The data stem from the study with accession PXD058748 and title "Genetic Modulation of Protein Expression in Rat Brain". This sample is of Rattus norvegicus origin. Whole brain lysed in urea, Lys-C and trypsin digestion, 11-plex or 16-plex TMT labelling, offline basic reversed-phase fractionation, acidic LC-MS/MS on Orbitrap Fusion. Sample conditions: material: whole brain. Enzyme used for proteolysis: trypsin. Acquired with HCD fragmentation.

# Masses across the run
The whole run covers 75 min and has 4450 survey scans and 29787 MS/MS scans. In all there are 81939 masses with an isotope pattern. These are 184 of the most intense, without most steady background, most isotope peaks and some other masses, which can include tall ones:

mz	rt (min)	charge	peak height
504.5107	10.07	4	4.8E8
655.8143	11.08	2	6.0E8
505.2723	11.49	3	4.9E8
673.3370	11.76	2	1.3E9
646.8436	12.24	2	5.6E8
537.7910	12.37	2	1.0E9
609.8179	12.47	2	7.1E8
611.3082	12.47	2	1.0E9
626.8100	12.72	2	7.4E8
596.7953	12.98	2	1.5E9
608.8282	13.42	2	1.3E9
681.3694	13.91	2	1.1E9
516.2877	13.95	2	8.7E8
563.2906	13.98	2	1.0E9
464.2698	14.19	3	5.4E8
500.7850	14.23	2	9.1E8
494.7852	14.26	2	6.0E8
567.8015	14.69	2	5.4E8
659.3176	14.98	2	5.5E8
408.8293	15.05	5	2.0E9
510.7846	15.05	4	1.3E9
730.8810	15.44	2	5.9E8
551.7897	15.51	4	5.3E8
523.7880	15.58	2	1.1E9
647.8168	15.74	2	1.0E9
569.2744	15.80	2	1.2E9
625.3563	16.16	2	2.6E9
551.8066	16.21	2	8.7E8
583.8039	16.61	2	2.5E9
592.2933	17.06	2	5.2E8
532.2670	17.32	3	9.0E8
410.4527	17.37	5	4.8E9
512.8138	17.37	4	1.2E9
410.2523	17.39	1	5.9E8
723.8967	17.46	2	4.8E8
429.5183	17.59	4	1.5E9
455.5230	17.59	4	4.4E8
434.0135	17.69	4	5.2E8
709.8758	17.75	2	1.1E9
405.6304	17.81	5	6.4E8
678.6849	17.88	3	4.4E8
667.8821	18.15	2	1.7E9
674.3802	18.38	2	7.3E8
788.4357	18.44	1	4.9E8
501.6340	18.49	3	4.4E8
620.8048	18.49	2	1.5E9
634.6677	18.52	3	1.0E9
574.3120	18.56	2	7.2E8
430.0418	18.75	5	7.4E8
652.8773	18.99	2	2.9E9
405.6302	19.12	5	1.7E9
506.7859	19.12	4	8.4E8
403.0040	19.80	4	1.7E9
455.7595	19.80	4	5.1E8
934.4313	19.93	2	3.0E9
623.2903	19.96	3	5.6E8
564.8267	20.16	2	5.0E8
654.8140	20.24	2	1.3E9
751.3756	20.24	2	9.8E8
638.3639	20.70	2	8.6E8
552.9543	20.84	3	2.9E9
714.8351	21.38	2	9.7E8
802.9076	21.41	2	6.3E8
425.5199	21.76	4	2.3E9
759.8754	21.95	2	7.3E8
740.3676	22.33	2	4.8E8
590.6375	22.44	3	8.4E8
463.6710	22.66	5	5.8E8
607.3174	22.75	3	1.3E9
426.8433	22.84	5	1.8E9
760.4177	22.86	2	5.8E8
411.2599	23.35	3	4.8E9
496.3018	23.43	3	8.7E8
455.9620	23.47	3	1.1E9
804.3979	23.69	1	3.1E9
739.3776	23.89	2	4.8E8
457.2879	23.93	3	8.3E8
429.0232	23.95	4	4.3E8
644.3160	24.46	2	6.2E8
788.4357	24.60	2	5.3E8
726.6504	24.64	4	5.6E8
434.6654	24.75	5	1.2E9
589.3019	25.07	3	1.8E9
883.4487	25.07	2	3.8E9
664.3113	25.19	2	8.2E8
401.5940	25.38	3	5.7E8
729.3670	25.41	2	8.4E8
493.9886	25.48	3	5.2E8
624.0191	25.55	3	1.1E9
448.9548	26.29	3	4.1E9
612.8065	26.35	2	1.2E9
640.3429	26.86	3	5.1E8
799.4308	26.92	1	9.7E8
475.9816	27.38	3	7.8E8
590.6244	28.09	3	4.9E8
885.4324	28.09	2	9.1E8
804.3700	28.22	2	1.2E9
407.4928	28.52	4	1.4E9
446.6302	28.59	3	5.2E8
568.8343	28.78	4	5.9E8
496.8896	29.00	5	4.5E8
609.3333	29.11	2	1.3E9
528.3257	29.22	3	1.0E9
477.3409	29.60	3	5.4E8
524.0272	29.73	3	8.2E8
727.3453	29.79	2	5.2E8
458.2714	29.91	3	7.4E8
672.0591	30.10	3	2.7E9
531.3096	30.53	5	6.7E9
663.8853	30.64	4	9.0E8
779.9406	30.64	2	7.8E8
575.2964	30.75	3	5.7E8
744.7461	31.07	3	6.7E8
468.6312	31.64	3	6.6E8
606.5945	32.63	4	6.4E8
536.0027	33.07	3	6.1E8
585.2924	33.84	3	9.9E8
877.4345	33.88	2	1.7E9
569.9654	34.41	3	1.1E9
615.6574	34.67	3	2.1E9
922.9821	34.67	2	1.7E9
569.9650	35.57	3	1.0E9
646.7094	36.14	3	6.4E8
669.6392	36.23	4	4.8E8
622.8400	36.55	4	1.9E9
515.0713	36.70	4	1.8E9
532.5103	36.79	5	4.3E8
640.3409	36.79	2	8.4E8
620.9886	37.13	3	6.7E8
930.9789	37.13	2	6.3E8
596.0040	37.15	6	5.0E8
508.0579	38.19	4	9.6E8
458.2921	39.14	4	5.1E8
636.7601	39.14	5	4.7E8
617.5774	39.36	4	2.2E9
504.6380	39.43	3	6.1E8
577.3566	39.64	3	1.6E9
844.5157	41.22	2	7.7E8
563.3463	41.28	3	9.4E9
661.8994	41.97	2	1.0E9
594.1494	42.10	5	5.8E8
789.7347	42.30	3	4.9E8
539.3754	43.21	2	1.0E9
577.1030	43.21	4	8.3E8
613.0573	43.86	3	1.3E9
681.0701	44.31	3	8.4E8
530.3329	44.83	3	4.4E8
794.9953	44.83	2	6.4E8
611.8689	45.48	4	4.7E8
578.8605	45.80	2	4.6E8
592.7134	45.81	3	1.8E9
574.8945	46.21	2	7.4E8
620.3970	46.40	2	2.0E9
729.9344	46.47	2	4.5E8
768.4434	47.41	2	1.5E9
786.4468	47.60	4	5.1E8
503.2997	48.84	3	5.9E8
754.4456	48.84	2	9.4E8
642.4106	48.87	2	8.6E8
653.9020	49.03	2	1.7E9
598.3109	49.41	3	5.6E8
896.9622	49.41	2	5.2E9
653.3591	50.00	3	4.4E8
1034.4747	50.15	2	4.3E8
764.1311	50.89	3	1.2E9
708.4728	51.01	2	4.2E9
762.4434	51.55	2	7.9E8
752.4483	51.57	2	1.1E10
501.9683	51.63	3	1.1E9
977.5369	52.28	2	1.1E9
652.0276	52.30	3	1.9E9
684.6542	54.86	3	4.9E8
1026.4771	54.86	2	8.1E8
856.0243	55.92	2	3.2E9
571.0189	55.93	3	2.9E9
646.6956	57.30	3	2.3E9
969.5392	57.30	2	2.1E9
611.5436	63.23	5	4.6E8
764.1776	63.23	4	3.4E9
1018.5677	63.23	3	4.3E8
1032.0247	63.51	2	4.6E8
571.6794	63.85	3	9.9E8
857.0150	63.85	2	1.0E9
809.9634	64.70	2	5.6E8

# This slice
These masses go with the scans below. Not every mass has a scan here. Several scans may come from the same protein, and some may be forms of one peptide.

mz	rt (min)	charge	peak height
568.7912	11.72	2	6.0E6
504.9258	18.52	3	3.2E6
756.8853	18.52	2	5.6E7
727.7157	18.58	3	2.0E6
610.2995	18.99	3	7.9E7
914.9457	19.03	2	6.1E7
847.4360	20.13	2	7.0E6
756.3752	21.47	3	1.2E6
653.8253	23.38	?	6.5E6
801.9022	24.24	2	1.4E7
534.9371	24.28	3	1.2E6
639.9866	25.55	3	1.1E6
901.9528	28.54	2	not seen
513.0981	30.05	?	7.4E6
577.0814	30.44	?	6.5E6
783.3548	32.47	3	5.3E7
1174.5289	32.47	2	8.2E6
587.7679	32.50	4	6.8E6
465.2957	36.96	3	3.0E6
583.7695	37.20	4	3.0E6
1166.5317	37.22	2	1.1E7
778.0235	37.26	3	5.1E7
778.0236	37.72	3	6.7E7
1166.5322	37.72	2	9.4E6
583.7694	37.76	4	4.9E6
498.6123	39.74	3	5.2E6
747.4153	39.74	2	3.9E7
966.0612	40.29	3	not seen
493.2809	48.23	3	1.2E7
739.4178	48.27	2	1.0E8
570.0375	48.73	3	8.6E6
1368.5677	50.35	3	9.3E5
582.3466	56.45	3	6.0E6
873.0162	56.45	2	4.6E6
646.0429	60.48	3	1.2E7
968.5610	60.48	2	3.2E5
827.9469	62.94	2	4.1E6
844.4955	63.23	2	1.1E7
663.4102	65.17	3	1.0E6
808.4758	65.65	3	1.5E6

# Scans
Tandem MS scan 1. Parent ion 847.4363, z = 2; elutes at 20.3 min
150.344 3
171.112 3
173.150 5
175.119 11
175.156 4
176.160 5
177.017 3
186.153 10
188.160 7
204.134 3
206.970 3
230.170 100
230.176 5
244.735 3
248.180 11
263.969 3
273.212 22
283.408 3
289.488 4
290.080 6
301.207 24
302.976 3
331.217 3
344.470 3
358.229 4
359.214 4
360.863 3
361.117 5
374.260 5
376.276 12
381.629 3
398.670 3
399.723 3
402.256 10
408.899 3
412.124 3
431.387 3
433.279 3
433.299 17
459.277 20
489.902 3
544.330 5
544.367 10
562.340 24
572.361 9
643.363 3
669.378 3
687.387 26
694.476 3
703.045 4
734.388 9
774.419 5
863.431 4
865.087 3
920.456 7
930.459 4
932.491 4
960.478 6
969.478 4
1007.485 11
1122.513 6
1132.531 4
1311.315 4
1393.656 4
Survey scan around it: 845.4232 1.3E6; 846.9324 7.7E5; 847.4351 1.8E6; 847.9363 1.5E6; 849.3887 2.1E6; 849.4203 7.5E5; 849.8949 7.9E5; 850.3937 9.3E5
Candidate peptides:
1. [TMT6plex]-ATGLDSGEGDEGK[TMT6plex] (prob. 99%)
Explained peaks:
- 376.276: y1
- 433.299: y2
- 562.340: y3
- 734.388: y5
- 863.431: y6
- 920.456: y7
- 1007.485: y8
- 1122.513: y9
- 1393.656: y12
- 301.207: b1
- 402.256: b2
- 459.277: b3
- 572.361: b4
- 687.387: b5
- 774.419: b6
- 960.478: b8
- 1132.531: b10
- 544.330: y3-H2O
- 669.378: b5-H2O
- 273.212: a1
- 374.260: a2
- 544.367: a4
- 932.491: a8
- 171.112: int. GL
- 230.170: intact tag

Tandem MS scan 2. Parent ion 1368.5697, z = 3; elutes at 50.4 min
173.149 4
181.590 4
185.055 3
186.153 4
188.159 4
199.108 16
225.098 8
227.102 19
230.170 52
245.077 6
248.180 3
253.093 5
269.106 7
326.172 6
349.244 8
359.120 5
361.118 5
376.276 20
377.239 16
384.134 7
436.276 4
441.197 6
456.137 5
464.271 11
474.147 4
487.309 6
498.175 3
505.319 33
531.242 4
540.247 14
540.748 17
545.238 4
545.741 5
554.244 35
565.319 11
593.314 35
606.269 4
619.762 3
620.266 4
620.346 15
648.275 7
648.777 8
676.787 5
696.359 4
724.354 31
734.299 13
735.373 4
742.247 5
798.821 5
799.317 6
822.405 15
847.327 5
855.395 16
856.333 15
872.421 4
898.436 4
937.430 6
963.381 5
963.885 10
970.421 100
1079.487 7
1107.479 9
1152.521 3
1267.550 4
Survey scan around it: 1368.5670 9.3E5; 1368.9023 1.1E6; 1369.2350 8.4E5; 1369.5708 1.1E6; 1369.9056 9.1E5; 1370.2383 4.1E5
Candidate peptides:
1. [TMT6plex]-FSEMMDHMGGDEDVDLPEVDGADDDSQDSDDEK[TMT6plex] (prob. 99%)
Explained peaks:
- 376.276: y1
- 505.319: y2
- 620.346: y3
- 735.373: y4
- 822.405: y5
- 937.430: y6
- 1152.521: y8
- 1267.550: y9
- 377.239: b1
- 464.271: b2
- 593.314: b3
- 724.354: b4
- 855.395: b5
- 970.421: b6
- 1107.479: b7
- 554.244: b7 2+
- 619.762: b8 2+
- 648.275: b9 2+
- 676.787: b10 2+
- 734.299: b11 2+
- 798.821: b12 2+
- 856.333: b13 2+
- 963.381: b15 2+
- 487.309: y2-H2O
- 545.238: b7-H2O 2+
- 847.327: b13-H2O 2+
- 349.244: a1
- 436.276: a2
- 565.319: a3
- 696.359: a4
- 1079.487: a7
- 199.108: int. PE-CO
- 225.098: int. DH-CO
- 227.102: int. PE
- 245.077: int. DE
- 253.093: int. DH
- 269.106: int. HM
- 326.172: int. DLP
- 359.120: int. GGDE
- 361.118: int. MGGD
- 384.134: int. MDH
- 441.197: int. PEVD
- 230.170: intact tag
- 545.741: b7-H2O 2+ isotope
- 620.266: b8 2+ isotope
- 648.777: b9 2+ isotope
- 799.317: b12 2+ isotope
- 963.885: b15 2+ isotope

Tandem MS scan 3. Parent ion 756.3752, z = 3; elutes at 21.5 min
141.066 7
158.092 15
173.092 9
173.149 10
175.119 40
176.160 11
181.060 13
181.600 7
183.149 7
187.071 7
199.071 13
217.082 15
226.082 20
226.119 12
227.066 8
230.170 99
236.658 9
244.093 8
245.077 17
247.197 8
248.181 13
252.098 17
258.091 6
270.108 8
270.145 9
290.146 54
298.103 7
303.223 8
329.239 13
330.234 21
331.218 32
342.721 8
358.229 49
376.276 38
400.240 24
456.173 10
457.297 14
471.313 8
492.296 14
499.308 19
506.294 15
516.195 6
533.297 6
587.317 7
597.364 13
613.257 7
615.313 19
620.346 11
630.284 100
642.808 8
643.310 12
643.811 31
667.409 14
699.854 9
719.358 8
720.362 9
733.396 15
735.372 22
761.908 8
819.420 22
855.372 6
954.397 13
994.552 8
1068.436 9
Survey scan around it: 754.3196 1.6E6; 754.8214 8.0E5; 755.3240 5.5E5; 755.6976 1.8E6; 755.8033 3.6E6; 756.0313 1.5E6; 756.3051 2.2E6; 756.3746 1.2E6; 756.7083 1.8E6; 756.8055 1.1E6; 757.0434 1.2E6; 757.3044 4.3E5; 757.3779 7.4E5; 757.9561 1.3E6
Candidate peptides:
1. [TMT6plex]-VQARPTEPLEDGDPQDDR (prob. 99%)
Explained peaks:
- 175.119: y1
- 290.146: y2
- 630.284: y5
- 329.239: b1
- 457.297: b2
- 342.721: b4 2+
- 506.294: b7 2+
- 733.396: b11 2+
- 761.908: b12 2+
- 819.420: b13 2+
- 158.092: y1-NH3
- 613.257: y5-NH3
- 667.409: b4-NH3
- 994.552: b7-NH3
- 270.108: int. GDP
- 456.173: int. DPQD
- 230.170: intact tag

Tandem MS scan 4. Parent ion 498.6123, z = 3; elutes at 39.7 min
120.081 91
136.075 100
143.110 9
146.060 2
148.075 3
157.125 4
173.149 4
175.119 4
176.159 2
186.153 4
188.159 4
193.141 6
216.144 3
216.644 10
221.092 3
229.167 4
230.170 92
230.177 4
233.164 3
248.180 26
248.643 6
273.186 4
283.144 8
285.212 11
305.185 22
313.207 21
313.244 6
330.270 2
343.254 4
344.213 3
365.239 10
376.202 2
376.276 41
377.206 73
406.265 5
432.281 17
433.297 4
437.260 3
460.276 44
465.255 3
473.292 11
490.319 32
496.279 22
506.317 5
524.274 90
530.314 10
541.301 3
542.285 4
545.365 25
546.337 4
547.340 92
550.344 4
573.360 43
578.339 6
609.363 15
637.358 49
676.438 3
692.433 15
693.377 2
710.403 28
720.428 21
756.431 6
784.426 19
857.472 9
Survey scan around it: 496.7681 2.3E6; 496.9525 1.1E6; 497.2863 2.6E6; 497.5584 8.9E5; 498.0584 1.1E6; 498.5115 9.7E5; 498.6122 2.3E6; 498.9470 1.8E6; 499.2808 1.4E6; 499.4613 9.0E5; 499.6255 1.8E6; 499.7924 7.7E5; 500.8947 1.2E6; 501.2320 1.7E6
Candidate peptides:
1. [TMT6plex]-M[Oxidation]FIFYGNK[TMT6plex] (prob. 95%)
Explained peaks:
- 376.276: y1
- 490.319: y2
- 547.340: y3
- 710.403: y4
- 857.472: y5
- 377.206: b1
- 524.274: b2
- 637.358: b3
- 784.426: b4
- 473.292: y2-NH3
- 530.314: y3-NH3
- 693.377: y4-NH3
- 460.276: b2-CH4SO
- 573.360: b3-CH4SO
- 720.428: b4-CH4SO
- 496.279: a2
- 609.363: a3
- 756.431: a4
- 221.092: int. YG
- 120.081: imm. F
- 136.075: imm. Y
- 230.170: intact tag

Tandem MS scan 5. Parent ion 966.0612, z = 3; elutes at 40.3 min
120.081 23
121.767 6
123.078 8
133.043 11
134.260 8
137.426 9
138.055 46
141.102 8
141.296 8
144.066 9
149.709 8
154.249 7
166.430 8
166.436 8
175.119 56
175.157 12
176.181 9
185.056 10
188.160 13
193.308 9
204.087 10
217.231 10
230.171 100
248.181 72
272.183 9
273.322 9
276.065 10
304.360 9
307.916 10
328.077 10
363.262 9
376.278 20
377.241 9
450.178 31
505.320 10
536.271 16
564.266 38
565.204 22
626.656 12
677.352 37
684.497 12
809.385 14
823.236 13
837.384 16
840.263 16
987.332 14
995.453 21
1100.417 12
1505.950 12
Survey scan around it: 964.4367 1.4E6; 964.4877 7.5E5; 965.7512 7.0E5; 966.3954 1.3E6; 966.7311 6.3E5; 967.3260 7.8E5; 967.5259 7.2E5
Candidate peptides:
1. [TMT6plex]-SC[Carbamidomethyl]SLC[Carbamidomethyl]GTSENDDQLLFC[Carbamidomethyl]DDC[Carbamidomethyl]DR (prob. 90%)
Explained peaks:
- 175.119: y1
- 450.178: y3
- 565.204: y4
- 840.263: y6
- 987.332: y7
- 1100.417: y8
- 564.266: b3
- 677.352: b4
- 837.384: b5
- 995.453: b7
- 823.236: y6-NH3
- 536.271: a3
- 809.385: a5
- 120.081: imm. F
- 133.043: imm. C(cam)
- 230.171: intact tag

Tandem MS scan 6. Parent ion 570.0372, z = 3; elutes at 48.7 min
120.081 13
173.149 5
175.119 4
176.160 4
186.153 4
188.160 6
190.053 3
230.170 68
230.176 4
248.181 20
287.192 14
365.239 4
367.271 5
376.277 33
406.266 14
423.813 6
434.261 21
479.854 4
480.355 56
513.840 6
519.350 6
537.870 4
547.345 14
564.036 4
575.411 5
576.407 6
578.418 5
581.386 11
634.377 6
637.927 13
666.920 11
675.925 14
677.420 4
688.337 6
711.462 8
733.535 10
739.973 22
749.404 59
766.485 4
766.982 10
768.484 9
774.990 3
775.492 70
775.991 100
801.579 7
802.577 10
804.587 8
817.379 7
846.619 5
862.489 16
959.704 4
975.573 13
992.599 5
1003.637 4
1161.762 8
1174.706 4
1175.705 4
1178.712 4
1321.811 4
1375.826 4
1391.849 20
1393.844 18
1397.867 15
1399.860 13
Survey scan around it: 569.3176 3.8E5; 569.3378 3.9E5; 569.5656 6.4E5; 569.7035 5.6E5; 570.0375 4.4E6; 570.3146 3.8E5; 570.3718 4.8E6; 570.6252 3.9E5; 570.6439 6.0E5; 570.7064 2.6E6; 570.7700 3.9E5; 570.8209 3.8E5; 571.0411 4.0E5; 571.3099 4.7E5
Candidate peptides:
1. [TMT6plex]-GFLSDLLK[TMT6plex]K[TMT6plex] (prob. 99%)
Explained peaks:
- 376.277: y1
- 733.535: y2
- 367.271: y2 2+
- 846.619: y3
- 423.813: y3 2+
- 959.704: y4
- 480.355: y4 2+
- 537.870: y5 2+
- 1161.762: y6
- 581.386: y6 2+
- 637.927: y7 2+
- 711.462: y8 2+
- 287.192: b1
- 434.261: b2
- 547.345: b3
- 634.377: b4
- 749.404: b5
- 862.489: b6
- 975.573: b7
- 666.920: b8 2+
- 406.266: a2
- 519.350: a3
- 564.036: parent-H2O 3+
- 120.081: imm. F
- 230.170: intact tag

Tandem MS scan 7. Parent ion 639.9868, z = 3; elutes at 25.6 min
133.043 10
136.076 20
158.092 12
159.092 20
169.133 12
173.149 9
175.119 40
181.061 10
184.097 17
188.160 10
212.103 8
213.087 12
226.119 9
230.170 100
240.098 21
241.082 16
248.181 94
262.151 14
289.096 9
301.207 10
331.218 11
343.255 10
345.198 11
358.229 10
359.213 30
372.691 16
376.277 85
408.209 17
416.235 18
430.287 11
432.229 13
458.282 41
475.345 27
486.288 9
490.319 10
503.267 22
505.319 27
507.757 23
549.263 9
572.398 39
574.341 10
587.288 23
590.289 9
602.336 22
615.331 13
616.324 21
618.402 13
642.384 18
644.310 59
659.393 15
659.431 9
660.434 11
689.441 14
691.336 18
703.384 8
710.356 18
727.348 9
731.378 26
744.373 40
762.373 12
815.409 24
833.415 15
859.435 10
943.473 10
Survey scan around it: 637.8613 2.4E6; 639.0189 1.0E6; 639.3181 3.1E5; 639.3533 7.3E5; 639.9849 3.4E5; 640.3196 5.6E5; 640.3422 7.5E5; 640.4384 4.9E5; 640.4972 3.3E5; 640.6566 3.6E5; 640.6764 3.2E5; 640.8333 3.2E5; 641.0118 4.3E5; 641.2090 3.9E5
Candidate peptides:
1. [TMT6plex]-QQEEAQAAAAAASAESR (prob. 99%)
Explained peaks:
- 175.119: y1
- 262.151: y2
- 549.263: y5
- 691.336: y7
- 762.373: y8
- 833.415: y9
- 358.229: b1
- 486.288: b2
- 615.331: b3
- 744.373: b4
- 815.409: b5
- 943.473: b6
- 158.092: y1-NH3
- 727.348: b4-NH3
- 230.170: intact tag
Apparently also in the isolation window: [TMT6plex]-ADSVEQQDGAALEK[TMT6plex], 3+, precursor 640.34. Ions: y1 376.277, b2 416.235, b3 503.267, y2 505.319, b4 602.336, y3 618.402, y4 689.441, b5 731.378, b6 859.435

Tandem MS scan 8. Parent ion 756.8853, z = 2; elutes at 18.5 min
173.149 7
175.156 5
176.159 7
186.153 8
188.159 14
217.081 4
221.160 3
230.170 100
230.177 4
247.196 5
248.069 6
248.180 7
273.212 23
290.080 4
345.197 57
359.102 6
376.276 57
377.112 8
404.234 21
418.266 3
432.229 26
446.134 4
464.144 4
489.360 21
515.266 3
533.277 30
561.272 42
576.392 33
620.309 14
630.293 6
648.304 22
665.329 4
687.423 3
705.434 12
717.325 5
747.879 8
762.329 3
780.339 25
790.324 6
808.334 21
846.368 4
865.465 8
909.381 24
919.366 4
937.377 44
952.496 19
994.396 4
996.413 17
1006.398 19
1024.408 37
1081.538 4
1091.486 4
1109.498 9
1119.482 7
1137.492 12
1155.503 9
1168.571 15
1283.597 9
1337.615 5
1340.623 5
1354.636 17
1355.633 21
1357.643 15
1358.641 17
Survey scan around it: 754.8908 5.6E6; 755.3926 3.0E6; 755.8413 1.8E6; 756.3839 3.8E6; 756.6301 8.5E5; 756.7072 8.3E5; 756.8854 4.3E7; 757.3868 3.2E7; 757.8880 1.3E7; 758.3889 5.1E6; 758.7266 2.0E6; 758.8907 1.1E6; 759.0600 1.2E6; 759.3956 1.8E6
Candidate peptides:
1. [TMT6plex]-DSESC[Carbamidomethyl]ESLK[TMT6plex] (prob. 99%)
Explained peaks:
- 376.276: y1
- 489.360: y2
- 576.392: y3
- 705.434: y4
- 865.465: y5
- 952.496: y6
- 1081.538: y7
- 1168.571: y8
- 345.197: b1
- 432.229: b2
- 561.272: b3
- 648.304: b4
- 808.334: b5
- 937.377: b6
- 1024.408: b7
- 1137.492: b8
- 687.423: y4-H2O
- 630.293: b4-H2O
- 790.324: b5-H2O
- 919.366: b6-H2O
- 1006.398: b7-H2O
- 1119.482: b8-H2O
- 404.234: a2
- 533.277: a3
- 620.309: a4
- 780.339: a5
- 909.381: a6
- 996.413: a7
- 1109.498: a8
- 747.879: parent-H2O 2+
- 217.081: int. SE
- 248.069: int. SC[Carbamidomethyl]
- 290.080: int. C[Carbamidomethyl]E
- 359.102: int. ESC[Carbamidomethyl]-H2O
- 377.112: int. ESC[Carbamidomethyl]
- 464.144: int. SESC[Carbamidomethyl]
- 230.170: intact tag

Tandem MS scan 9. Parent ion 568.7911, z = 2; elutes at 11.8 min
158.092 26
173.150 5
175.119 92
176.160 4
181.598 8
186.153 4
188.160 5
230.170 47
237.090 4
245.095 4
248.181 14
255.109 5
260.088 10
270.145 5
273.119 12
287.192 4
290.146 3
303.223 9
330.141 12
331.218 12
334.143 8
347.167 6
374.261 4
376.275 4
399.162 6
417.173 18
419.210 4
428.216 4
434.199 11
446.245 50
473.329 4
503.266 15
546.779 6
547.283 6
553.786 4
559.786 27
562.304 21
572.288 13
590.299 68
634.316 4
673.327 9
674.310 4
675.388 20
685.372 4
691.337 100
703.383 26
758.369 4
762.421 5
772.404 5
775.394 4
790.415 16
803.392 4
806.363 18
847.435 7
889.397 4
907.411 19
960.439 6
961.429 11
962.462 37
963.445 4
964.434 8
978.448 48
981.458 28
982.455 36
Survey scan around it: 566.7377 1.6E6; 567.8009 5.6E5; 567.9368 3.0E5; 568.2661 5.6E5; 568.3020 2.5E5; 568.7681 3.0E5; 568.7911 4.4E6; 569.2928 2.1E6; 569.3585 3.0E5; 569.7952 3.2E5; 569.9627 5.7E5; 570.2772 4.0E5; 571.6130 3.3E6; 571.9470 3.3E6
Candidate peptides:
1. [TMT6plex]-TDGSISGDR (prob. 99%)
Explained peaks:
- 175.119: y1
- 290.146: y2
- 347.167: y3
- 434.199: y4
- 547.283: y5
- 634.316: y6
- 691.337: y7
- 806.363: y8
- 331.218: b1
- 446.245: b2
- 503.266: b3
- 590.299: b4
- 703.383: b5
- 790.415: b6
- 847.435: b7
- 962.462: b8
- 158.092: y1-NH3
- 273.119: y2-NH3
- 330.141: y3-NH3
- 417.173: y4-NH3
- 673.327: y7-H2O
- 674.310: y7-NH3
- 572.288: b4-H2O
- 685.372: b5-H2O
- 772.404: b6-H2O
- 303.223: a1
- 562.304: a4
- 675.388: a5
- 762.421: a6
- 559.786: parent-H2O 2+
- 260.088: int. DGS
- 230.170: intact tag

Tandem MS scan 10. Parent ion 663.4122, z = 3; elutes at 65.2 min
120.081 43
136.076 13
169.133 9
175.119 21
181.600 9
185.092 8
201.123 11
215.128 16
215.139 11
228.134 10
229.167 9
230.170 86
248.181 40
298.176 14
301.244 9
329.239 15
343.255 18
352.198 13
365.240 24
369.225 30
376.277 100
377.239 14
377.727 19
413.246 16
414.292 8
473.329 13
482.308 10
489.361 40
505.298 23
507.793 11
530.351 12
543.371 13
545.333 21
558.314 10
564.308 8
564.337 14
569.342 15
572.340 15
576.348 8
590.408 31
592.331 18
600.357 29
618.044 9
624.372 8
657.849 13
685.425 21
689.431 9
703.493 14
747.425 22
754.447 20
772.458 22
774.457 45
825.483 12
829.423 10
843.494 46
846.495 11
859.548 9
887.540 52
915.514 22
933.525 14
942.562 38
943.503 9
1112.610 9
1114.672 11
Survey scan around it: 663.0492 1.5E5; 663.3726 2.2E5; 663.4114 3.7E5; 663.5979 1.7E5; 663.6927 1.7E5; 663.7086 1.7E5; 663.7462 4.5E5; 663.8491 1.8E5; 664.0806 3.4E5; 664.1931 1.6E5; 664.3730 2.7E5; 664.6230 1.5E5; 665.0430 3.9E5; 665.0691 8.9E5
Candidate peptides:
1. [TMT6plex]-VWGISAVITELTLK[TMT6plex] (prob. 99%)
Explained peaks:
- 376.277: y1
- 489.361: y2
- 590.408: y3
- 703.493: y4
- 329.239: b1
- 572.340: b3
- 685.425: b4
- 772.458: b5
- 843.494: b6
- 942.562: b7
- 754.447: b5-H2O
- 825.483: b6-H2O
- 301.244: a1
- 230.170: intact tag
Apparently also in the isolation window: [TMT6plex]-LEQFVSILMESIPPR, 3+, precursor 663.37. Ions: y1 175.119, y3 369.225, y4 482.308, y5 569.342, b3 600.357, b4 747.425, y7 829.423, b5 846.495, b6 933.525

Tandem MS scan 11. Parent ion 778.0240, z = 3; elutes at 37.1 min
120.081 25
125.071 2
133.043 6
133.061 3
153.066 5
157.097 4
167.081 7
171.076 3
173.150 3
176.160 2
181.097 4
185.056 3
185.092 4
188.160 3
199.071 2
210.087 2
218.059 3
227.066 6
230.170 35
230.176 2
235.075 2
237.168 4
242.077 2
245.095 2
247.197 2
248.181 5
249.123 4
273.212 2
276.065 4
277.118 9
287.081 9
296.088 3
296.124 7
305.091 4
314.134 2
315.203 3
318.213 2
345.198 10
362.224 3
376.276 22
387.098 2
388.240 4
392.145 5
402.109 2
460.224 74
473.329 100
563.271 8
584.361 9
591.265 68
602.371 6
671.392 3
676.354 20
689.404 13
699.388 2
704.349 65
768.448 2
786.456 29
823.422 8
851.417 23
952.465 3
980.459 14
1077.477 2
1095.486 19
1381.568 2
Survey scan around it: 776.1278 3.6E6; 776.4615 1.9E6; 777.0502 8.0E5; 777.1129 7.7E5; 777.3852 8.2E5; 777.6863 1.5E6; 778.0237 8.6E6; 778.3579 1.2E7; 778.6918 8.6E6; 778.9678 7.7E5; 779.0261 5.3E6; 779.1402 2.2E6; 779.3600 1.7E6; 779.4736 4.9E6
Candidate peptides:
1. [TMT6plex]-DDMIFEDC[Carbamidomethyl]GSM[Oxidation]PSEPK[TMT6plex] (prob. 99%)
Explained peaks:
- 376.276: y1
- 473.329: y2
- 237.168: y2 2+
- 602.371: y3
- 689.404: y4
- 786.456: y5
- 345.198: b1
- 460.224: b2
- 591.265: b3
- 704.349: b4
- 851.417: b5
- 980.459: b6
- 1095.486: b7
- 584.361: y3-H2O
- 671.392: y4-H2O
- 768.448: y5-H2O
- 1077.477: b7-H2O
- 1381.568: b10-H2O
- 563.271: a3
- 676.354: a4
- 823.422: a5
- 952.465: a6
- 157.097: int. PS-CO
- 167.081: int. PS-H2O
- 185.092: int. PS
- 218.059: int. C[Carbamidomethyl]G
- 235.075: int. SM[Oxidation]
- 245.095: int. M[Oxidation]P
- 249.123: int. FE-CO
- 276.065: int. DC[Carbamidomethyl]
- 277.118: int. FE
- 287.081: int. C[Carbamidomethyl]GS-H2O
- 296.124: int. PSE-H2O
- 305.091: int. C[Carbamidomethyl]GS
- 314.134: int. PSE
- 392.145: int. FED
- 120.081: imm. F
- 133.043: imm. C(cam)
- 230.170: intact tag

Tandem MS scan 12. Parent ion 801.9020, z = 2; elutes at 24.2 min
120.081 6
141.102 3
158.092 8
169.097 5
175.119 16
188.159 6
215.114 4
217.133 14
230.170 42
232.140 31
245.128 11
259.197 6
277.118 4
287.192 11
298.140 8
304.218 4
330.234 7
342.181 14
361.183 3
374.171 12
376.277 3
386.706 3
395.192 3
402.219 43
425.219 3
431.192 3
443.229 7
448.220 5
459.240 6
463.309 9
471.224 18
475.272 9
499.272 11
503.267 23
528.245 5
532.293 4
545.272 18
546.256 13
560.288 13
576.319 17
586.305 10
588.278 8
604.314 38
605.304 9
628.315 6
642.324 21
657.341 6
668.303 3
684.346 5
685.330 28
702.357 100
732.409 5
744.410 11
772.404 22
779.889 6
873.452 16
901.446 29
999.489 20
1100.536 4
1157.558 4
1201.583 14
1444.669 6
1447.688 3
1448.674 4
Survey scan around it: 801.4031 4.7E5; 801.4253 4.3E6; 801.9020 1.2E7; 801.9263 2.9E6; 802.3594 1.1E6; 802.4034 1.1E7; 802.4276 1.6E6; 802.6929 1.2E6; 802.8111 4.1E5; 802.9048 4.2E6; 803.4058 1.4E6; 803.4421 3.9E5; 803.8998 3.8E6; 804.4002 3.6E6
Candidate peptides:
1. [TMT6plex]-GDTTPAEPPFEGR (prob. 99%)
Explained peaks:
- 175.119: y1
- 232.140: y2
- 361.183: y3
- 605.304: y5
- 702.357: y6
- 999.489: y9
- 1100.536: y10
- 1201.583: y11
- 287.192: b1
- 402.219: b2
- 503.267: b3
- 604.314: b4
- 772.404: b6
- 901.446: b7
- 158.092: y1-NH3
- 215.114: y2-NH3
- 588.278: y5-NH3
- 684.346: y6-H2O
- 685.330: y6-NH3
- 586.305: b4-H2O
- 259.197: a1
- 475.272: a3
- 576.319: a4
- 744.410: a6
- 873.452: a7
- 141.102: int. PA-CO
- 169.097: int. PA
- 217.133: int. PF-CO
- 245.128: int. PF
- 277.118: int. FE
- 298.140: int. PAE
- 342.181: int. PPF
- 374.171: int. PFE
- 395.192: int. PAEP
- 431.192: int. PFEG
- 471.224: int. EPPF
- 528.245: int. PPFEG
- 120.081: imm. F
- 230.170: intact tag

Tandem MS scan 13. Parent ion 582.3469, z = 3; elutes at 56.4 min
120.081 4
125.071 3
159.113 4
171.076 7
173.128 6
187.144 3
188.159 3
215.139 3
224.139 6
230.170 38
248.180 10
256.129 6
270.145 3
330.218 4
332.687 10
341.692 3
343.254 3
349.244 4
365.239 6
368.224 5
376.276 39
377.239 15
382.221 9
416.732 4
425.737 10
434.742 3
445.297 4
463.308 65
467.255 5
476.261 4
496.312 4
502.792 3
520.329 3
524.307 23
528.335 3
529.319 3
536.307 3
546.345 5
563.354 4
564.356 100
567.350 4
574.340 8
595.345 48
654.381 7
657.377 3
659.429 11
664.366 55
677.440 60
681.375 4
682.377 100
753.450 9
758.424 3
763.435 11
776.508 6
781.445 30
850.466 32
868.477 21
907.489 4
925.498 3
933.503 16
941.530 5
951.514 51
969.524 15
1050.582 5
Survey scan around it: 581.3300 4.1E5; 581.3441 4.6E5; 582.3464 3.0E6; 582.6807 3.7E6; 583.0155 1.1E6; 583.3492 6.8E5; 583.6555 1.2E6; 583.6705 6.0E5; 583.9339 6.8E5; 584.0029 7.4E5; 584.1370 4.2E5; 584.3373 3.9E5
Candidate peptides:
1. [TMT6plex]-FFASVSTVLTSK[TMT6plex] (prob. 99%)
Explained peaks:
- 376.276: y1
- 463.308: y2
- 564.356: y3
- 677.440: y4
- 776.508: y5
- 377.239: b1
- 524.307: b2
- 595.345: b3
- 682.377: b4
- 781.445: b5
- 868.477: b6
- 969.524: b7
- 445.297: y2-H2O
- 546.345: y3-H2O
- 659.429: y4-H2O
- 330.218: y4-H2O 2+
- 664.366: b4-H2O
- 763.435: b5-H2O
- 850.466: b6-H2O
- 951.514: b7-H2O
- 1050.582: b8-H2O
- 349.244: a1
- 496.312: a2
- 567.350: a3
- 654.381: a4
- 753.450: a5
- 941.530: a7
- 187.144: int. LT-CO
- 215.139: int. LT
- 120.081: imm. F
- 230.170: intact tag

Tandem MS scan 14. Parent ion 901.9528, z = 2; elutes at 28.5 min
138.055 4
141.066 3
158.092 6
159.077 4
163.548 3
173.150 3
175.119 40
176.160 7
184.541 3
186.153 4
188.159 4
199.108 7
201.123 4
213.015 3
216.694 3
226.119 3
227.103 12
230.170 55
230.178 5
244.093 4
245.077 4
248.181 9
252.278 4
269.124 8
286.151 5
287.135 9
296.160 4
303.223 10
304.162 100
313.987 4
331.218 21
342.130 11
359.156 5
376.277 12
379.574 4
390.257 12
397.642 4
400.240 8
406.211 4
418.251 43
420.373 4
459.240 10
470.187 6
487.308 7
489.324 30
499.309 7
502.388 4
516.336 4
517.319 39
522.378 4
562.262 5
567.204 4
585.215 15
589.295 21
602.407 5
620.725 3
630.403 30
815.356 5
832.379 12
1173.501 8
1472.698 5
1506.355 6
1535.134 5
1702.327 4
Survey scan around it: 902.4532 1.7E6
Candidate peptides:
1. [TMT6plex]-TSVLPEDQDVADER (prob. 99%)
Explained peaks:
- 175.119: y1
- 304.162: y2
- 589.295: y5
- 832.379: y7
- 1173.501: y10
- 1472.698: y13
- 331.218: b1
- 418.251: b2
- 517.319: b3
- 630.403: b4
- 158.092: y1-NH3
- 286.151: y2-H2O
- 287.135: y2-NH3
- 815.356: y7-NH3
- 400.240: b2-H2O
- 499.309: b3-H2O
- 303.223: a1
- 390.257: a2
- 489.324: a3
- 602.407: a4
- 199.108: int. PE-CO
- 227.103: int. PE
- 244.093: int. DQ
- 245.077: int. ED
- 342.130: int. PED
- 470.187: int. PEDQ
- 585.215: int. PEDQD
- 230.170: intact tag

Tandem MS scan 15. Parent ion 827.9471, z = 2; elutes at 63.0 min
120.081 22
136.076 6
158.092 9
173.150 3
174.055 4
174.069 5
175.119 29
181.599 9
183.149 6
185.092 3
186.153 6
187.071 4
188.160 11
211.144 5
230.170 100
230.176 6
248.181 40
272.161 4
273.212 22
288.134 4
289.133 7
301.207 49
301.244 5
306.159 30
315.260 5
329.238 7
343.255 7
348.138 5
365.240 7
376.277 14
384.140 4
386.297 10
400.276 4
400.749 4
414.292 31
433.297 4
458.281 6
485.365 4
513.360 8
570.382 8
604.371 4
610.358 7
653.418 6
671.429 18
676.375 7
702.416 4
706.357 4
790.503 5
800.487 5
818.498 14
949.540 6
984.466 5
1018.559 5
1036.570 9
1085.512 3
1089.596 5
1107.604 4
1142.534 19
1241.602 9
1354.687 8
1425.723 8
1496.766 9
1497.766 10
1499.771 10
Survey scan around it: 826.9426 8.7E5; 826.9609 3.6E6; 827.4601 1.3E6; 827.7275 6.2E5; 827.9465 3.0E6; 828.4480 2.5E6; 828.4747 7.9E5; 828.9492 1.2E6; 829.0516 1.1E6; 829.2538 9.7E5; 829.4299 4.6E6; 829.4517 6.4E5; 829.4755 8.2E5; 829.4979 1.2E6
Candidate peptides:
1. [TMT6plex]-ALVGTFMSALEMR (prob. 99%)
Explained peaks:
- 175.119: y1
- 306.159: y2
- 706.357: y6
- 984.466: y8
- 1085.512: y9
- 1142.534: y10
- 1241.602: y11
- 1354.687: y12
- 301.207: b1
- 414.292: b2
- 513.360: b3
- 570.382: b4
- 671.429: b5
- 818.498: b6
- 949.540: b7
- 1036.570: b8
- 1107.604: b9
- 158.092: y1-NH3
- 289.133: y2-NH3
- 653.418: b5-H2O
- 800.487: b6-H2O
- 1018.559: b8-H2O
- 1089.596: b9-H2O
- 273.212: a1
- 386.297: a2
- 485.365: a3
- 790.503: a6
- 272.161: int. SAL
- 120.081: imm. F
- 230.170: intact tag

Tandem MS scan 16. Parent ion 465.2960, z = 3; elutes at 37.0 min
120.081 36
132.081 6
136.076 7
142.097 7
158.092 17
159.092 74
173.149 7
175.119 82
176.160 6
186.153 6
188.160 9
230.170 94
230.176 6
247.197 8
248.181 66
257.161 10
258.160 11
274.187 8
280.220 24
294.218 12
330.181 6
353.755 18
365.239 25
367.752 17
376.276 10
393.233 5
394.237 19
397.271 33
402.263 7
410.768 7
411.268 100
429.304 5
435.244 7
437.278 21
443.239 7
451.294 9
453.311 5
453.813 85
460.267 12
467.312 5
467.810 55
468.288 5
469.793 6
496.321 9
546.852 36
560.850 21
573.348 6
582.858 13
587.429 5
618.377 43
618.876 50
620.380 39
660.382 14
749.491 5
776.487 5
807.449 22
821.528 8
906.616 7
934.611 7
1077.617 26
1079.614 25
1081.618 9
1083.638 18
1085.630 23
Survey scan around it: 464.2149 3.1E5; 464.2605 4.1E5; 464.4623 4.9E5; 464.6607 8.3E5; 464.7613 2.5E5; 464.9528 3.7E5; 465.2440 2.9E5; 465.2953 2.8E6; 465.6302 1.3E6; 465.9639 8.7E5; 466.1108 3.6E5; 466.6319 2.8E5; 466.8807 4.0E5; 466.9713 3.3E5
Candidate peptides:
1. [TMT6plex]-K[TMT6plex]FSLWVR (prob. 99%)
Explained peaks:
- 175.119: y1
- 274.187: y2
- 460.267: y3
- 573.348: y4
- 660.382: y5
- 807.449: y6
- 587.429: b1
- 294.218: b1 2+
- 367.752: b2 2+
- 821.528: b3
- 411.268: b3 2+
- 934.611: b4
- 467.810: b4 2+
- 560.850: b5 2+
- 158.092: y1-NH3
- 257.161: y2-NH3
- 443.239: y3-NH3
- 402.263: b3-H2O 2+
- 906.616: a4
- 120.081: imm. F
- 159.092: imm. W
- 230.170: intact tag

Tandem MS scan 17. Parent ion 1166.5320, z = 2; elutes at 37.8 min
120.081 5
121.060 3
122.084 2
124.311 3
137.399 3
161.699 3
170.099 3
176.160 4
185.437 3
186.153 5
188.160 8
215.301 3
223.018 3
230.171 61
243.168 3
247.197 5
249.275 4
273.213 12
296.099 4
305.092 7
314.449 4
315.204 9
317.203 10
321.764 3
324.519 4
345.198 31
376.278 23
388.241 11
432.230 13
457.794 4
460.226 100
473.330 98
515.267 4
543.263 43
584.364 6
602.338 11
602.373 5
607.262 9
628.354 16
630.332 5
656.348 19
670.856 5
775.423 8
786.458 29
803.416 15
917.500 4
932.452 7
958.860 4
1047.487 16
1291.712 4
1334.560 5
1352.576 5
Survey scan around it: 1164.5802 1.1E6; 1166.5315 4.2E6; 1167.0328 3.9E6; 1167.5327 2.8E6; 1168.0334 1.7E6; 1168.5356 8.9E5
Same neutral mass as scan 11, in a different charge state. A modification may sit on another residue here, which would move the fragments between the two sites. The peaks in common include scan 11's b1, b2, y1, y2, y3 and y5.
Candidate peptides:
1. [TMT6plex]-DDM[Oxidation]IFEDC[Carbamidomethyl]GSMPSEPK[TMT6plex] (prob. 99%)
Explained peaks:
- 376.278: y1
- 473.330: y2
- 602.373: y3
- 786.458: y5
- 917.500: y6
- 345.198: b1
- 460.226: b2
- 607.262: b3
- 584.364: y3-H2O
- 543.263: b3-CH4SO
- 656.348: b4-CH4SO
- 803.416: b5-CH4SO
- 1047.487: b7-CH4SO
- 317.203: a1
- 432.230: a2
- 305.092: int. C[Carbamidomethyl]GS
- 120.081: imm. F
- 230.171: intact tag

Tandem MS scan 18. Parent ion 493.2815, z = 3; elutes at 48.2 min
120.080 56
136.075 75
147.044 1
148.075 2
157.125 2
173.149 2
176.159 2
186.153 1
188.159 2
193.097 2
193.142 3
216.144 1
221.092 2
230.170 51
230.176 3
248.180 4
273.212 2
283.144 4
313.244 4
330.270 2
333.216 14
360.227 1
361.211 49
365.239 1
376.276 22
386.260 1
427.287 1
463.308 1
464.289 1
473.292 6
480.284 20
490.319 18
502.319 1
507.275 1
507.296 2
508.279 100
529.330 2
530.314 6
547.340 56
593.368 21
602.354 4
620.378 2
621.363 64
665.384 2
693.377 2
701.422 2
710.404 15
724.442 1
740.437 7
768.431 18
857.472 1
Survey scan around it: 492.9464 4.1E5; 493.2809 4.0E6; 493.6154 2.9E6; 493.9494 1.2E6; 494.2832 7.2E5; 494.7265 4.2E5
Against scan 4, this peptide measures about 15.99 Da lighter. The peaks in common include that scan's y1, y2, y3, y4 and y5. Moved by the same mass: that scan's b1 to 361.211, b2 to 508.279, b3 to 621.363, b4 to 768.431.
Candidate peptides:
1. [TMT6plex]-MFIFYGNK[TMT6plex] (prob. 99%)
Explained peaks:
- 376.276: y1
- 490.319: y2
- 547.340: y3
- 710.404: y4
- 857.472: y5
- 361.211: b1
- 508.279: b2
- 621.363: b3
- 768.431: b4
- 473.292: y2-NH3
- 529.330: y3-H2O
- 530.314: y3-NH3
- 693.377: y4-NH3
- 333.216: a1
- 480.284: a2
- 593.368: a3
- 740.437: a4
- 193.097: int. YG-CO
- 221.092: int. YG
- 120.080: imm. F
- 136.075: imm. Y
- 230.170: intact tag

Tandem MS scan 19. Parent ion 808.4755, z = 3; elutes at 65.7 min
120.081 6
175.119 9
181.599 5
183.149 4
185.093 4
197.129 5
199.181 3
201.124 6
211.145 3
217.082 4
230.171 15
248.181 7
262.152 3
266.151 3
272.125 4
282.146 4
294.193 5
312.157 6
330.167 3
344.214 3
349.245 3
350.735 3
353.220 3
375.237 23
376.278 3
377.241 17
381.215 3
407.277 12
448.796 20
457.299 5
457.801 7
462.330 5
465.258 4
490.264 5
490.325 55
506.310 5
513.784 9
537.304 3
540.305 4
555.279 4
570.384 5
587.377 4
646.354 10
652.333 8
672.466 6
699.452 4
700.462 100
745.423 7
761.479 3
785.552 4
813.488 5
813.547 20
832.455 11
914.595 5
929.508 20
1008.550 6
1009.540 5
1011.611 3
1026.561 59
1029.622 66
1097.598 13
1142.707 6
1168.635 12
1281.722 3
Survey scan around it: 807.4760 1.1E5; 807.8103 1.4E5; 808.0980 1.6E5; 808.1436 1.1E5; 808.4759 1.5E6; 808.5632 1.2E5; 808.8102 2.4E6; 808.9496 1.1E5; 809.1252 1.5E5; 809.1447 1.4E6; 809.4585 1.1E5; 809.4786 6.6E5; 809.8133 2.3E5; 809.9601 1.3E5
Candidate peptides:
1. [TMT6plex]-FLPLITDILAAPPSVGVDISR (prob. 99%)
Explained peaks:
- 175.119: y1
- 262.152: y2
- 375.237: y3
- 490.264: y4
- 646.354: y6
- 745.423: y7
- 832.455: y8
- 929.508: y9
- 465.258: y9 2+
- 1026.561: y10
- 513.784: y10 2+
- 1097.598: y11
- 1168.635: y12
- 1281.722: y13
- 377.241: b1
- 490.325: b2
- 587.377: b3
- 700.462: b4
- 813.547: b5
- 914.595: b6
- 1029.622: b7
- 1142.707: b8
- 1008.550: y10-H2O
- 1009.540: y10-NH3
- 1011.611: b7-H2O
- 349.245: a1
- 462.330: a2
- 672.466: a4
- 785.552: a5
- 183.149: int. LP-CO
- 185.093: int. PS
- 201.124: int. IS
- 211.145: int. LP
- 217.082: int. TD
- 266.151: int. APP
- 272.125: int. GVD
- 282.146: int. PPS
- 312.157: int. ITD-H2O
- 330.167: int. ITD
- 353.220: int. LAAP
- 381.215: int. PPSV
- 537.304: int. PPSVGV
- 540.305: int. PLITD
- 555.279: int. PSVGVD
- 120.081: imm. F
- 230.171: intact tag

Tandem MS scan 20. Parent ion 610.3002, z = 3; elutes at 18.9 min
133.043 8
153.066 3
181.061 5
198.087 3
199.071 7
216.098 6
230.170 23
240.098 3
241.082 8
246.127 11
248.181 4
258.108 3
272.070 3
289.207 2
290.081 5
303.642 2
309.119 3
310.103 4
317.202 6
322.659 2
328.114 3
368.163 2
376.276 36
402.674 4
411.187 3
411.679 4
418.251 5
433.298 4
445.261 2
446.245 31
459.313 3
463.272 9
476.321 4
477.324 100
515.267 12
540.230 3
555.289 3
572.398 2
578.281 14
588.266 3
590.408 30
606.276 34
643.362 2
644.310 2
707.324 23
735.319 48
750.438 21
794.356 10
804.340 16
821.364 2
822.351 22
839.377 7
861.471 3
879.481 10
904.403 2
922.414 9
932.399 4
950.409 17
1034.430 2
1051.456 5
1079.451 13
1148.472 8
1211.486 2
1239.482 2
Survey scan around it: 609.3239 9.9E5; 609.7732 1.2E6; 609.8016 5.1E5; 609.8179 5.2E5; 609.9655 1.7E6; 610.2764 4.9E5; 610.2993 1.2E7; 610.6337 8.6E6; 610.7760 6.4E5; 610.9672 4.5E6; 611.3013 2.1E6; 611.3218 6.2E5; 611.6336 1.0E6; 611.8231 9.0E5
Candidate peptides:
1. [TMT6plex]-SEC[Carbamidomethyl]ESQEC[Carbamidomethyl]ITK[TMT6plex] (prob. 99%)
Explained peaks:
- 376.276: y1
- 477.324: y2
- 590.408: y3
- 750.438: y4
- 879.481: y5
- 317.202: b1
- 446.245: b2
- 606.276: b3
- 735.319: b4
- 822.351: b5
- 950.409: b6
- 1079.451: b7
- 1239.482: b8
- 459.313: y2-H2O
- 572.398: y3-H2O
- 861.471: y5-H2O
- 588.266: b3-H2O
- 804.340: b5-H2O
- 932.399: b6-H2O
- 289.207: a1
- 418.251: a2
- 578.281: a3
- 707.324: a4
- 794.356: a5
- 922.414: a6
- 1051.456: a7
- 1211.486: a8
- 198.087: int. SQ-H2O
- 216.098: int. SQ
- 240.098: int. QE-H2O
- 258.108: int. QE
- 272.070: int. EC[Carbamidomethyl]-H2O
- 290.081: int. EC[Carbamidomethyl]
- 133.043: imm. C(cam)
- 230.170: intact tag

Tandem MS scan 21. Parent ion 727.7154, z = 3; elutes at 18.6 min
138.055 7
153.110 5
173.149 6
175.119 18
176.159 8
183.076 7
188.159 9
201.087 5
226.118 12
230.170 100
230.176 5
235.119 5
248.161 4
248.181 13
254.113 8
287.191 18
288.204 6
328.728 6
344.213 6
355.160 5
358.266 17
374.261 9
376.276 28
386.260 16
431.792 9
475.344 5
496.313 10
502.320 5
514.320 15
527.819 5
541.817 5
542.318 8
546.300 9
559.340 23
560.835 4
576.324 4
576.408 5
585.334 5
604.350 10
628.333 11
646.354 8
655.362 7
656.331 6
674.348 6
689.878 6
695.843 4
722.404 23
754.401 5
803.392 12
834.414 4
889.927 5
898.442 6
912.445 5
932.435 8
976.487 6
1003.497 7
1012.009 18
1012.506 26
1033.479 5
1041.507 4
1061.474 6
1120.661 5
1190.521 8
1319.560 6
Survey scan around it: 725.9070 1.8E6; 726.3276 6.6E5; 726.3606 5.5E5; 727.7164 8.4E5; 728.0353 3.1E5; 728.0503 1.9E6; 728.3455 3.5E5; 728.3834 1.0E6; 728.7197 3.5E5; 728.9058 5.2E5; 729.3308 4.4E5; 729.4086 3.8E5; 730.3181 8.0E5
Candidate peptides:
1. [TMT6plex]-GVQC[Carbamidomethyl]EEEEEEK[TMT6plex]K[TMT6plex] (prob. 99%)
Explained peaks:
- 376.276: y1
- 431.792: y3 2+
- 496.313: y4 2+
- 1120.661: y5
- 560.835: y5 2+
- 689.878: y7 2+
- 754.401: y8 2+
- 834.414: y9 2+
- 898.442: y10 2+
- 287.191: b1
- 386.260: b2
- 514.320: b3
- 674.348: b4
- 803.392: b5
- 932.435: b6
- 1061.474: b7
- 1190.521: b8
- 1319.560: b9
- 889.927: y10-NH3 2+
- 358.266: a2
- 646.354: a4
- 1033.479: a7
- 230.170: intact tag

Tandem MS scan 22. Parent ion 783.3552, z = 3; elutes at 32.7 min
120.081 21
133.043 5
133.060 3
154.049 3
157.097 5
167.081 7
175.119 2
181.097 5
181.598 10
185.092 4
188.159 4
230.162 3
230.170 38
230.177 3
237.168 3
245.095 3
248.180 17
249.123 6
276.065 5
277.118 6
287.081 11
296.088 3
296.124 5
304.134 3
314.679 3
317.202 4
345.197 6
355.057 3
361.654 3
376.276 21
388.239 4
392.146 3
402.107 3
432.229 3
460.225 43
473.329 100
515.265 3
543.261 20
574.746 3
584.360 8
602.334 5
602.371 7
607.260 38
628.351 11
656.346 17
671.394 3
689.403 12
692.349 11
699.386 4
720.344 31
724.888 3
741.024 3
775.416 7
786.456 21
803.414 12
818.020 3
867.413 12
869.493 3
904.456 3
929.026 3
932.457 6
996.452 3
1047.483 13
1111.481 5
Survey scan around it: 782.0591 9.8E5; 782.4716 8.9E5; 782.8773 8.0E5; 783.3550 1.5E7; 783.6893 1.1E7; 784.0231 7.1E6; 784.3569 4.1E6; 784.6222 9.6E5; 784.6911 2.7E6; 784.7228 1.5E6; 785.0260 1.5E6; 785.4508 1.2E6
Against scan 11, this peptide measures about 15.99 Da heavier. Recurring here: that scan's b1, b2, y1, y2, y2 2+, y3, y4 and y5. Shifted by that mass: that scan's b3 to 607.260, b4 to 720.344, b5 to 867.413, b6 to 996.452, b7 to 1111.481.
Candidate peptides:
1. [TMT6plex]-DDM[Oxidation]IFEDC[Carbamidomethyl]GSM[Oxidation]PSEPK[TMT6plex] (prob. 99%)
Explained peaks:
- 376.276: y1
- 473.329: y2
- 237.168: y2 2+
- 602.371: y3
- 689.403: y4
- 786.456: y5
- 345.197: b1
- 460.225: b2
- 607.260: b3
- 720.344: b4
- 867.413: b5
- 996.452: b6
- 1111.481: b7
- 584.360: y3-H2O
- 671.394: y4-H2O
- 869.493: y6-CH4SO
- 543.261: b3-CH4SO
- 656.346: b4-CH4SO
- 803.414: b5-CH4SO
- 932.457: b6-CH4SO
- 1047.483: b7-CH4SO
- 317.202: a1
- 432.229: a2
- 692.349: a4
- 157.097: int. PS-CO
- 167.081: int. PS-H2O
- 185.092: int. PS
- 245.095: int. M[Oxidation]P
- 249.123: int. FE-CO
- 276.065: int. DC[Carbamidomethyl]
- 277.118: int. FE
- 392.146: int. FED
- 120.081: imm. F
- 133.043: imm. C(cam)
- 230.170: intact tag

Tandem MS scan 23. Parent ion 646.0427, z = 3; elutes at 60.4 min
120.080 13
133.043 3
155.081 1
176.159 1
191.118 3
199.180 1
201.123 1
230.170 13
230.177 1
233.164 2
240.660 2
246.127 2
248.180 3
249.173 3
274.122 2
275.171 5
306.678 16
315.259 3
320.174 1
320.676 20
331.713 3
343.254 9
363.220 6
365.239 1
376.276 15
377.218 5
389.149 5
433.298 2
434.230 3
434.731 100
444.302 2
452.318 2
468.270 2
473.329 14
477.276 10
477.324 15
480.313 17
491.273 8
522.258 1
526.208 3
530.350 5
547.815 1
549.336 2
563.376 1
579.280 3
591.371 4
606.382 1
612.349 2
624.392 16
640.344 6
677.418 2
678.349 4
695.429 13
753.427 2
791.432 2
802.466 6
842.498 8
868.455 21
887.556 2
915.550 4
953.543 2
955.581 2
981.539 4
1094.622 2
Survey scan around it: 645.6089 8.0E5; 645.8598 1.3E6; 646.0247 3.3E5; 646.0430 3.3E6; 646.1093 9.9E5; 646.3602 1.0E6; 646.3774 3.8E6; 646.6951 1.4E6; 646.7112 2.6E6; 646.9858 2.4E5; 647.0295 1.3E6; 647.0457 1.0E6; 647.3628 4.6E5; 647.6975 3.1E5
Candidate peptides:
1. [TMT6plex]-IHC[Carbamidomethyl]LDILFAFTK[TMT6plex] (prob. 99%)
Explained peaks:
- 376.276: y1
- 477.324: y2
- 624.392: y3
- 695.429: y4
- 842.498: y5
- 955.581: y6
- 343.254: b1
- 480.313: b2
- 240.660: b2 2+
- 640.344: b3
- 320.676: b3 2+
- 753.427: b4
- 377.218: b4 2+
- 868.455: b5
- 434.731: b5 2+
- 981.539: b6
- 491.273: b6 2+
- 1094.622: b7
- 547.815: b7 2+
- 606.382: y3-H2O
- 677.418: y4-H2O
- 315.259: a1
- 452.318: a2
- 612.349: a3
- 953.543: a6
- 246.127: int. C[Carbamidomethyl]L-CO
- 274.122: int. C[Carbamidomethyl]L
- 389.149: int. C[Carbamidomethyl]LD
- 526.208: int. HC[Carbamidomethyl]LD
- 120.080: imm. F
- 133.043: imm. C(cam)
- 230.170: intact tag

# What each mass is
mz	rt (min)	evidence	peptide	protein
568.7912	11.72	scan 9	[TMT6plex]-TDGSISGDR	Fxr2
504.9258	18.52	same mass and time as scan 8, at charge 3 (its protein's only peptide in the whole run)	[TMT6plex]-DSESC[Carbamidomethyl]ESLK[TMT6plex]	Plppr4 (rests on one peptide)
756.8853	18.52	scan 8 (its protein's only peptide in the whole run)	[TMT6plex]-DSESC[Carbamidomethyl]ESLK[TMT6plex]	Plppr4 (rests on one peptide)
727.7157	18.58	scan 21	[TMT6plex]-GVQC[Carbamidomethyl]EEEEEEK[TMT6plex]K[TMT6plex]	Gphn
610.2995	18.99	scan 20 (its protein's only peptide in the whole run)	[TMT6plex]-SEC[Carbamidomethyl]ESQEC[Carbamidomethyl]ITK[TMT6plex]	Lancl2 (rests on one peptide)
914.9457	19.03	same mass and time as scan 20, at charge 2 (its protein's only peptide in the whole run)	[TMT6plex]-SEC[Carbamidomethyl]ESQEC[Carbamidomethyl]ITK[TMT6plex]	Lancl2 (rests on one peptide)
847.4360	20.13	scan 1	[TMT6plex]-ATGLDSGEGDEGK[TMT6plex]	Wdr81
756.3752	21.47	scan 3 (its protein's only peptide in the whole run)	[TMT6plex]-VQARPTEPLEDGDPQDDR	Pwp1 (rests on one peptide)
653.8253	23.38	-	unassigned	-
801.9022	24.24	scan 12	[TMT6plex]-GDTTPAEPPFEGR	Bcam
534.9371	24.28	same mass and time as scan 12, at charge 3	[TMT6plex]-GDTTPAEPPFEGR	Bcam
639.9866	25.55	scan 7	[TMT6plex]-QQEEAQAAAAAASAESR	Scn2a
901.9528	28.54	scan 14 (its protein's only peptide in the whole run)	[TMT6plex]-TSVLPEDQDVADER	Abca3 (rests on one peptide)
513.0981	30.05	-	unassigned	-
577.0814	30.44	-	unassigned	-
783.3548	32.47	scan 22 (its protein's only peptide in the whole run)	[TMT6plex]-DDM[Oxidation]IFEDC[Carbamidomethyl]GSM[Oxidation]PSEPK[TMT6plex]	Atp1b1 (rests on one peptide)
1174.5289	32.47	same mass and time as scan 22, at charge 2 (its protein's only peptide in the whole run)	[TMT6plex]-DDM[Oxidation]IFEDC[Carbamidomethyl]GSM[Oxidation]PSEPK[TMT6plex]	Atp1b1 (rests on one peptide)
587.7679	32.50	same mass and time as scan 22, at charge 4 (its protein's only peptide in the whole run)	[TMT6plex]-DDM[Oxidation]IFEDC[Carbamidomethyl]GSM[Oxidation]PSEPK[TMT6plex]	Atp1b1 (rests on one peptide)
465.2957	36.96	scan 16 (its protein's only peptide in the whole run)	[TMT6plex]-K[TMT6plex]FSLWVR	Pgbd5 (rests on one peptide)
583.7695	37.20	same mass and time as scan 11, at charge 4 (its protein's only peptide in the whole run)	[TMT6plex]-DDMIFEDC[Carbamidomethyl]GSM[Oxidation]PSEPK[TMT6plex]	Atp1b1 (rests on one peptide)
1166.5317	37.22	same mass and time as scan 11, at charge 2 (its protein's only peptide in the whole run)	[TMT6plex]-DDMIFEDC[Carbamidomethyl]GSM[Oxidation]PSEPK[TMT6plex]	Atp1b1 (rests on one peptide)
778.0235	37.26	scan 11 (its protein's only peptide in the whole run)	[TMT6plex]-DDMIFEDC[Carbamidomethyl]GSM[Oxidation]PSEPK[TMT6plex]	Atp1b1 (rests on one peptide)
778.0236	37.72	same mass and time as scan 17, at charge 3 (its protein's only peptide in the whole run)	[TMT6plex]-DDM[Oxidation]IFEDC[Carbamidomethyl]GSMPSEPK[TMT6plex]	Atp1b1 (rests on one peptide)
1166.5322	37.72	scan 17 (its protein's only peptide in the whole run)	[TMT6plex]-DDM[Oxidation]IFEDC[Carbamidomethyl]GSMPSEPK[TMT6plex]	Atp1b1 (rests on one peptide)
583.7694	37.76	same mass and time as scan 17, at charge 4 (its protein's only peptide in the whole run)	[TMT6plex]-DDM[Oxidation]IFEDC[Carbamidomethyl]GSMPSEPK[TMT6plex]	Atp1b1 (rests on one peptide)
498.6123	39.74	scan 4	[TMT6plex]-M[Oxidation]FIFYGNK[TMT6plex]	Ap2a2
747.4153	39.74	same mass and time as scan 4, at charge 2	[TMT6plex]-M[Oxidation]FIFYGNK[TMT6plex]	Ap2a2
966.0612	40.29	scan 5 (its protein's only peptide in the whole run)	[TMT6plex]-SC[Carbamidomethyl]SLC[Carbamidomethyl]GTSENDDQLLFC[Carbamidomethyl]DDC[Carbamidomethyl]DR	Dpf1 (or a close relative) (rests on one peptide)
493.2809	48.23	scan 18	[TMT6plex]-MFIFYGNK[TMT6plex]	Ap2a2
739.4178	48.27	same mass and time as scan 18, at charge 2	[TMT6plex]-MFIFYGNK[TMT6plex]	Ap2a2
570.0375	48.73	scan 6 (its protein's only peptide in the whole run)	[TMT6plex]-GFLSDLLK[TMT6plex]K[TMT6plex]	Calb2 (rests on one peptide)
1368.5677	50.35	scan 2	[TMT6plex]-FSEMMDHMGGDEDVDLPEVDGADDDSQDSDDEK[TMT6plex]	Ptges3
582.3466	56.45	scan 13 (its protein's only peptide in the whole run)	[TMT6plex]-FFASVSTVLTSK[TMT6plex]	Hba-a1 (or a close relative) (rests on one peptide)
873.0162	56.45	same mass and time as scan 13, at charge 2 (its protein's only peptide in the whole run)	[TMT6plex]-FFASVSTVLTSK[TMT6plex]	Hba-a1 (or a close relative) (rests on one peptide)
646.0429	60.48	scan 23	[TMT6plex]-IHC[Carbamidomethyl]LDILFAFTK[TMT6plex]	Scn2a (or a close relative)
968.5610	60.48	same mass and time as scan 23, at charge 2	[TMT6plex]-IHC[Carbamidomethyl]LDILFAFTK[TMT6plex]	Scn2a (or a close relative)
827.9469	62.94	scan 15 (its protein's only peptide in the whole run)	[TMT6plex]-ALVGTFMSALEMR	Tkfc (rests on one peptide)
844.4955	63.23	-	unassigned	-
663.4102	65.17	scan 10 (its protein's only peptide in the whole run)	[TMT6plex]-VWGISAVITELTLK[TMT6plex]	Nudt8 (rests on one peptide)
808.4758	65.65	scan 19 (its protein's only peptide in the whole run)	[TMT6plex]-FLPLITDILAAPPSVGVDISR	Katnb1 (rests on one peptide)

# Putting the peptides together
- Scans 7 and 23: 2 peptides of Sodium channel protein type 2 subunit alpha (Scn2a, P04775). These scans cover residues 456-472 and 1852-1863 of its 2005 residues. 1 of the peptides could also come from a close relative.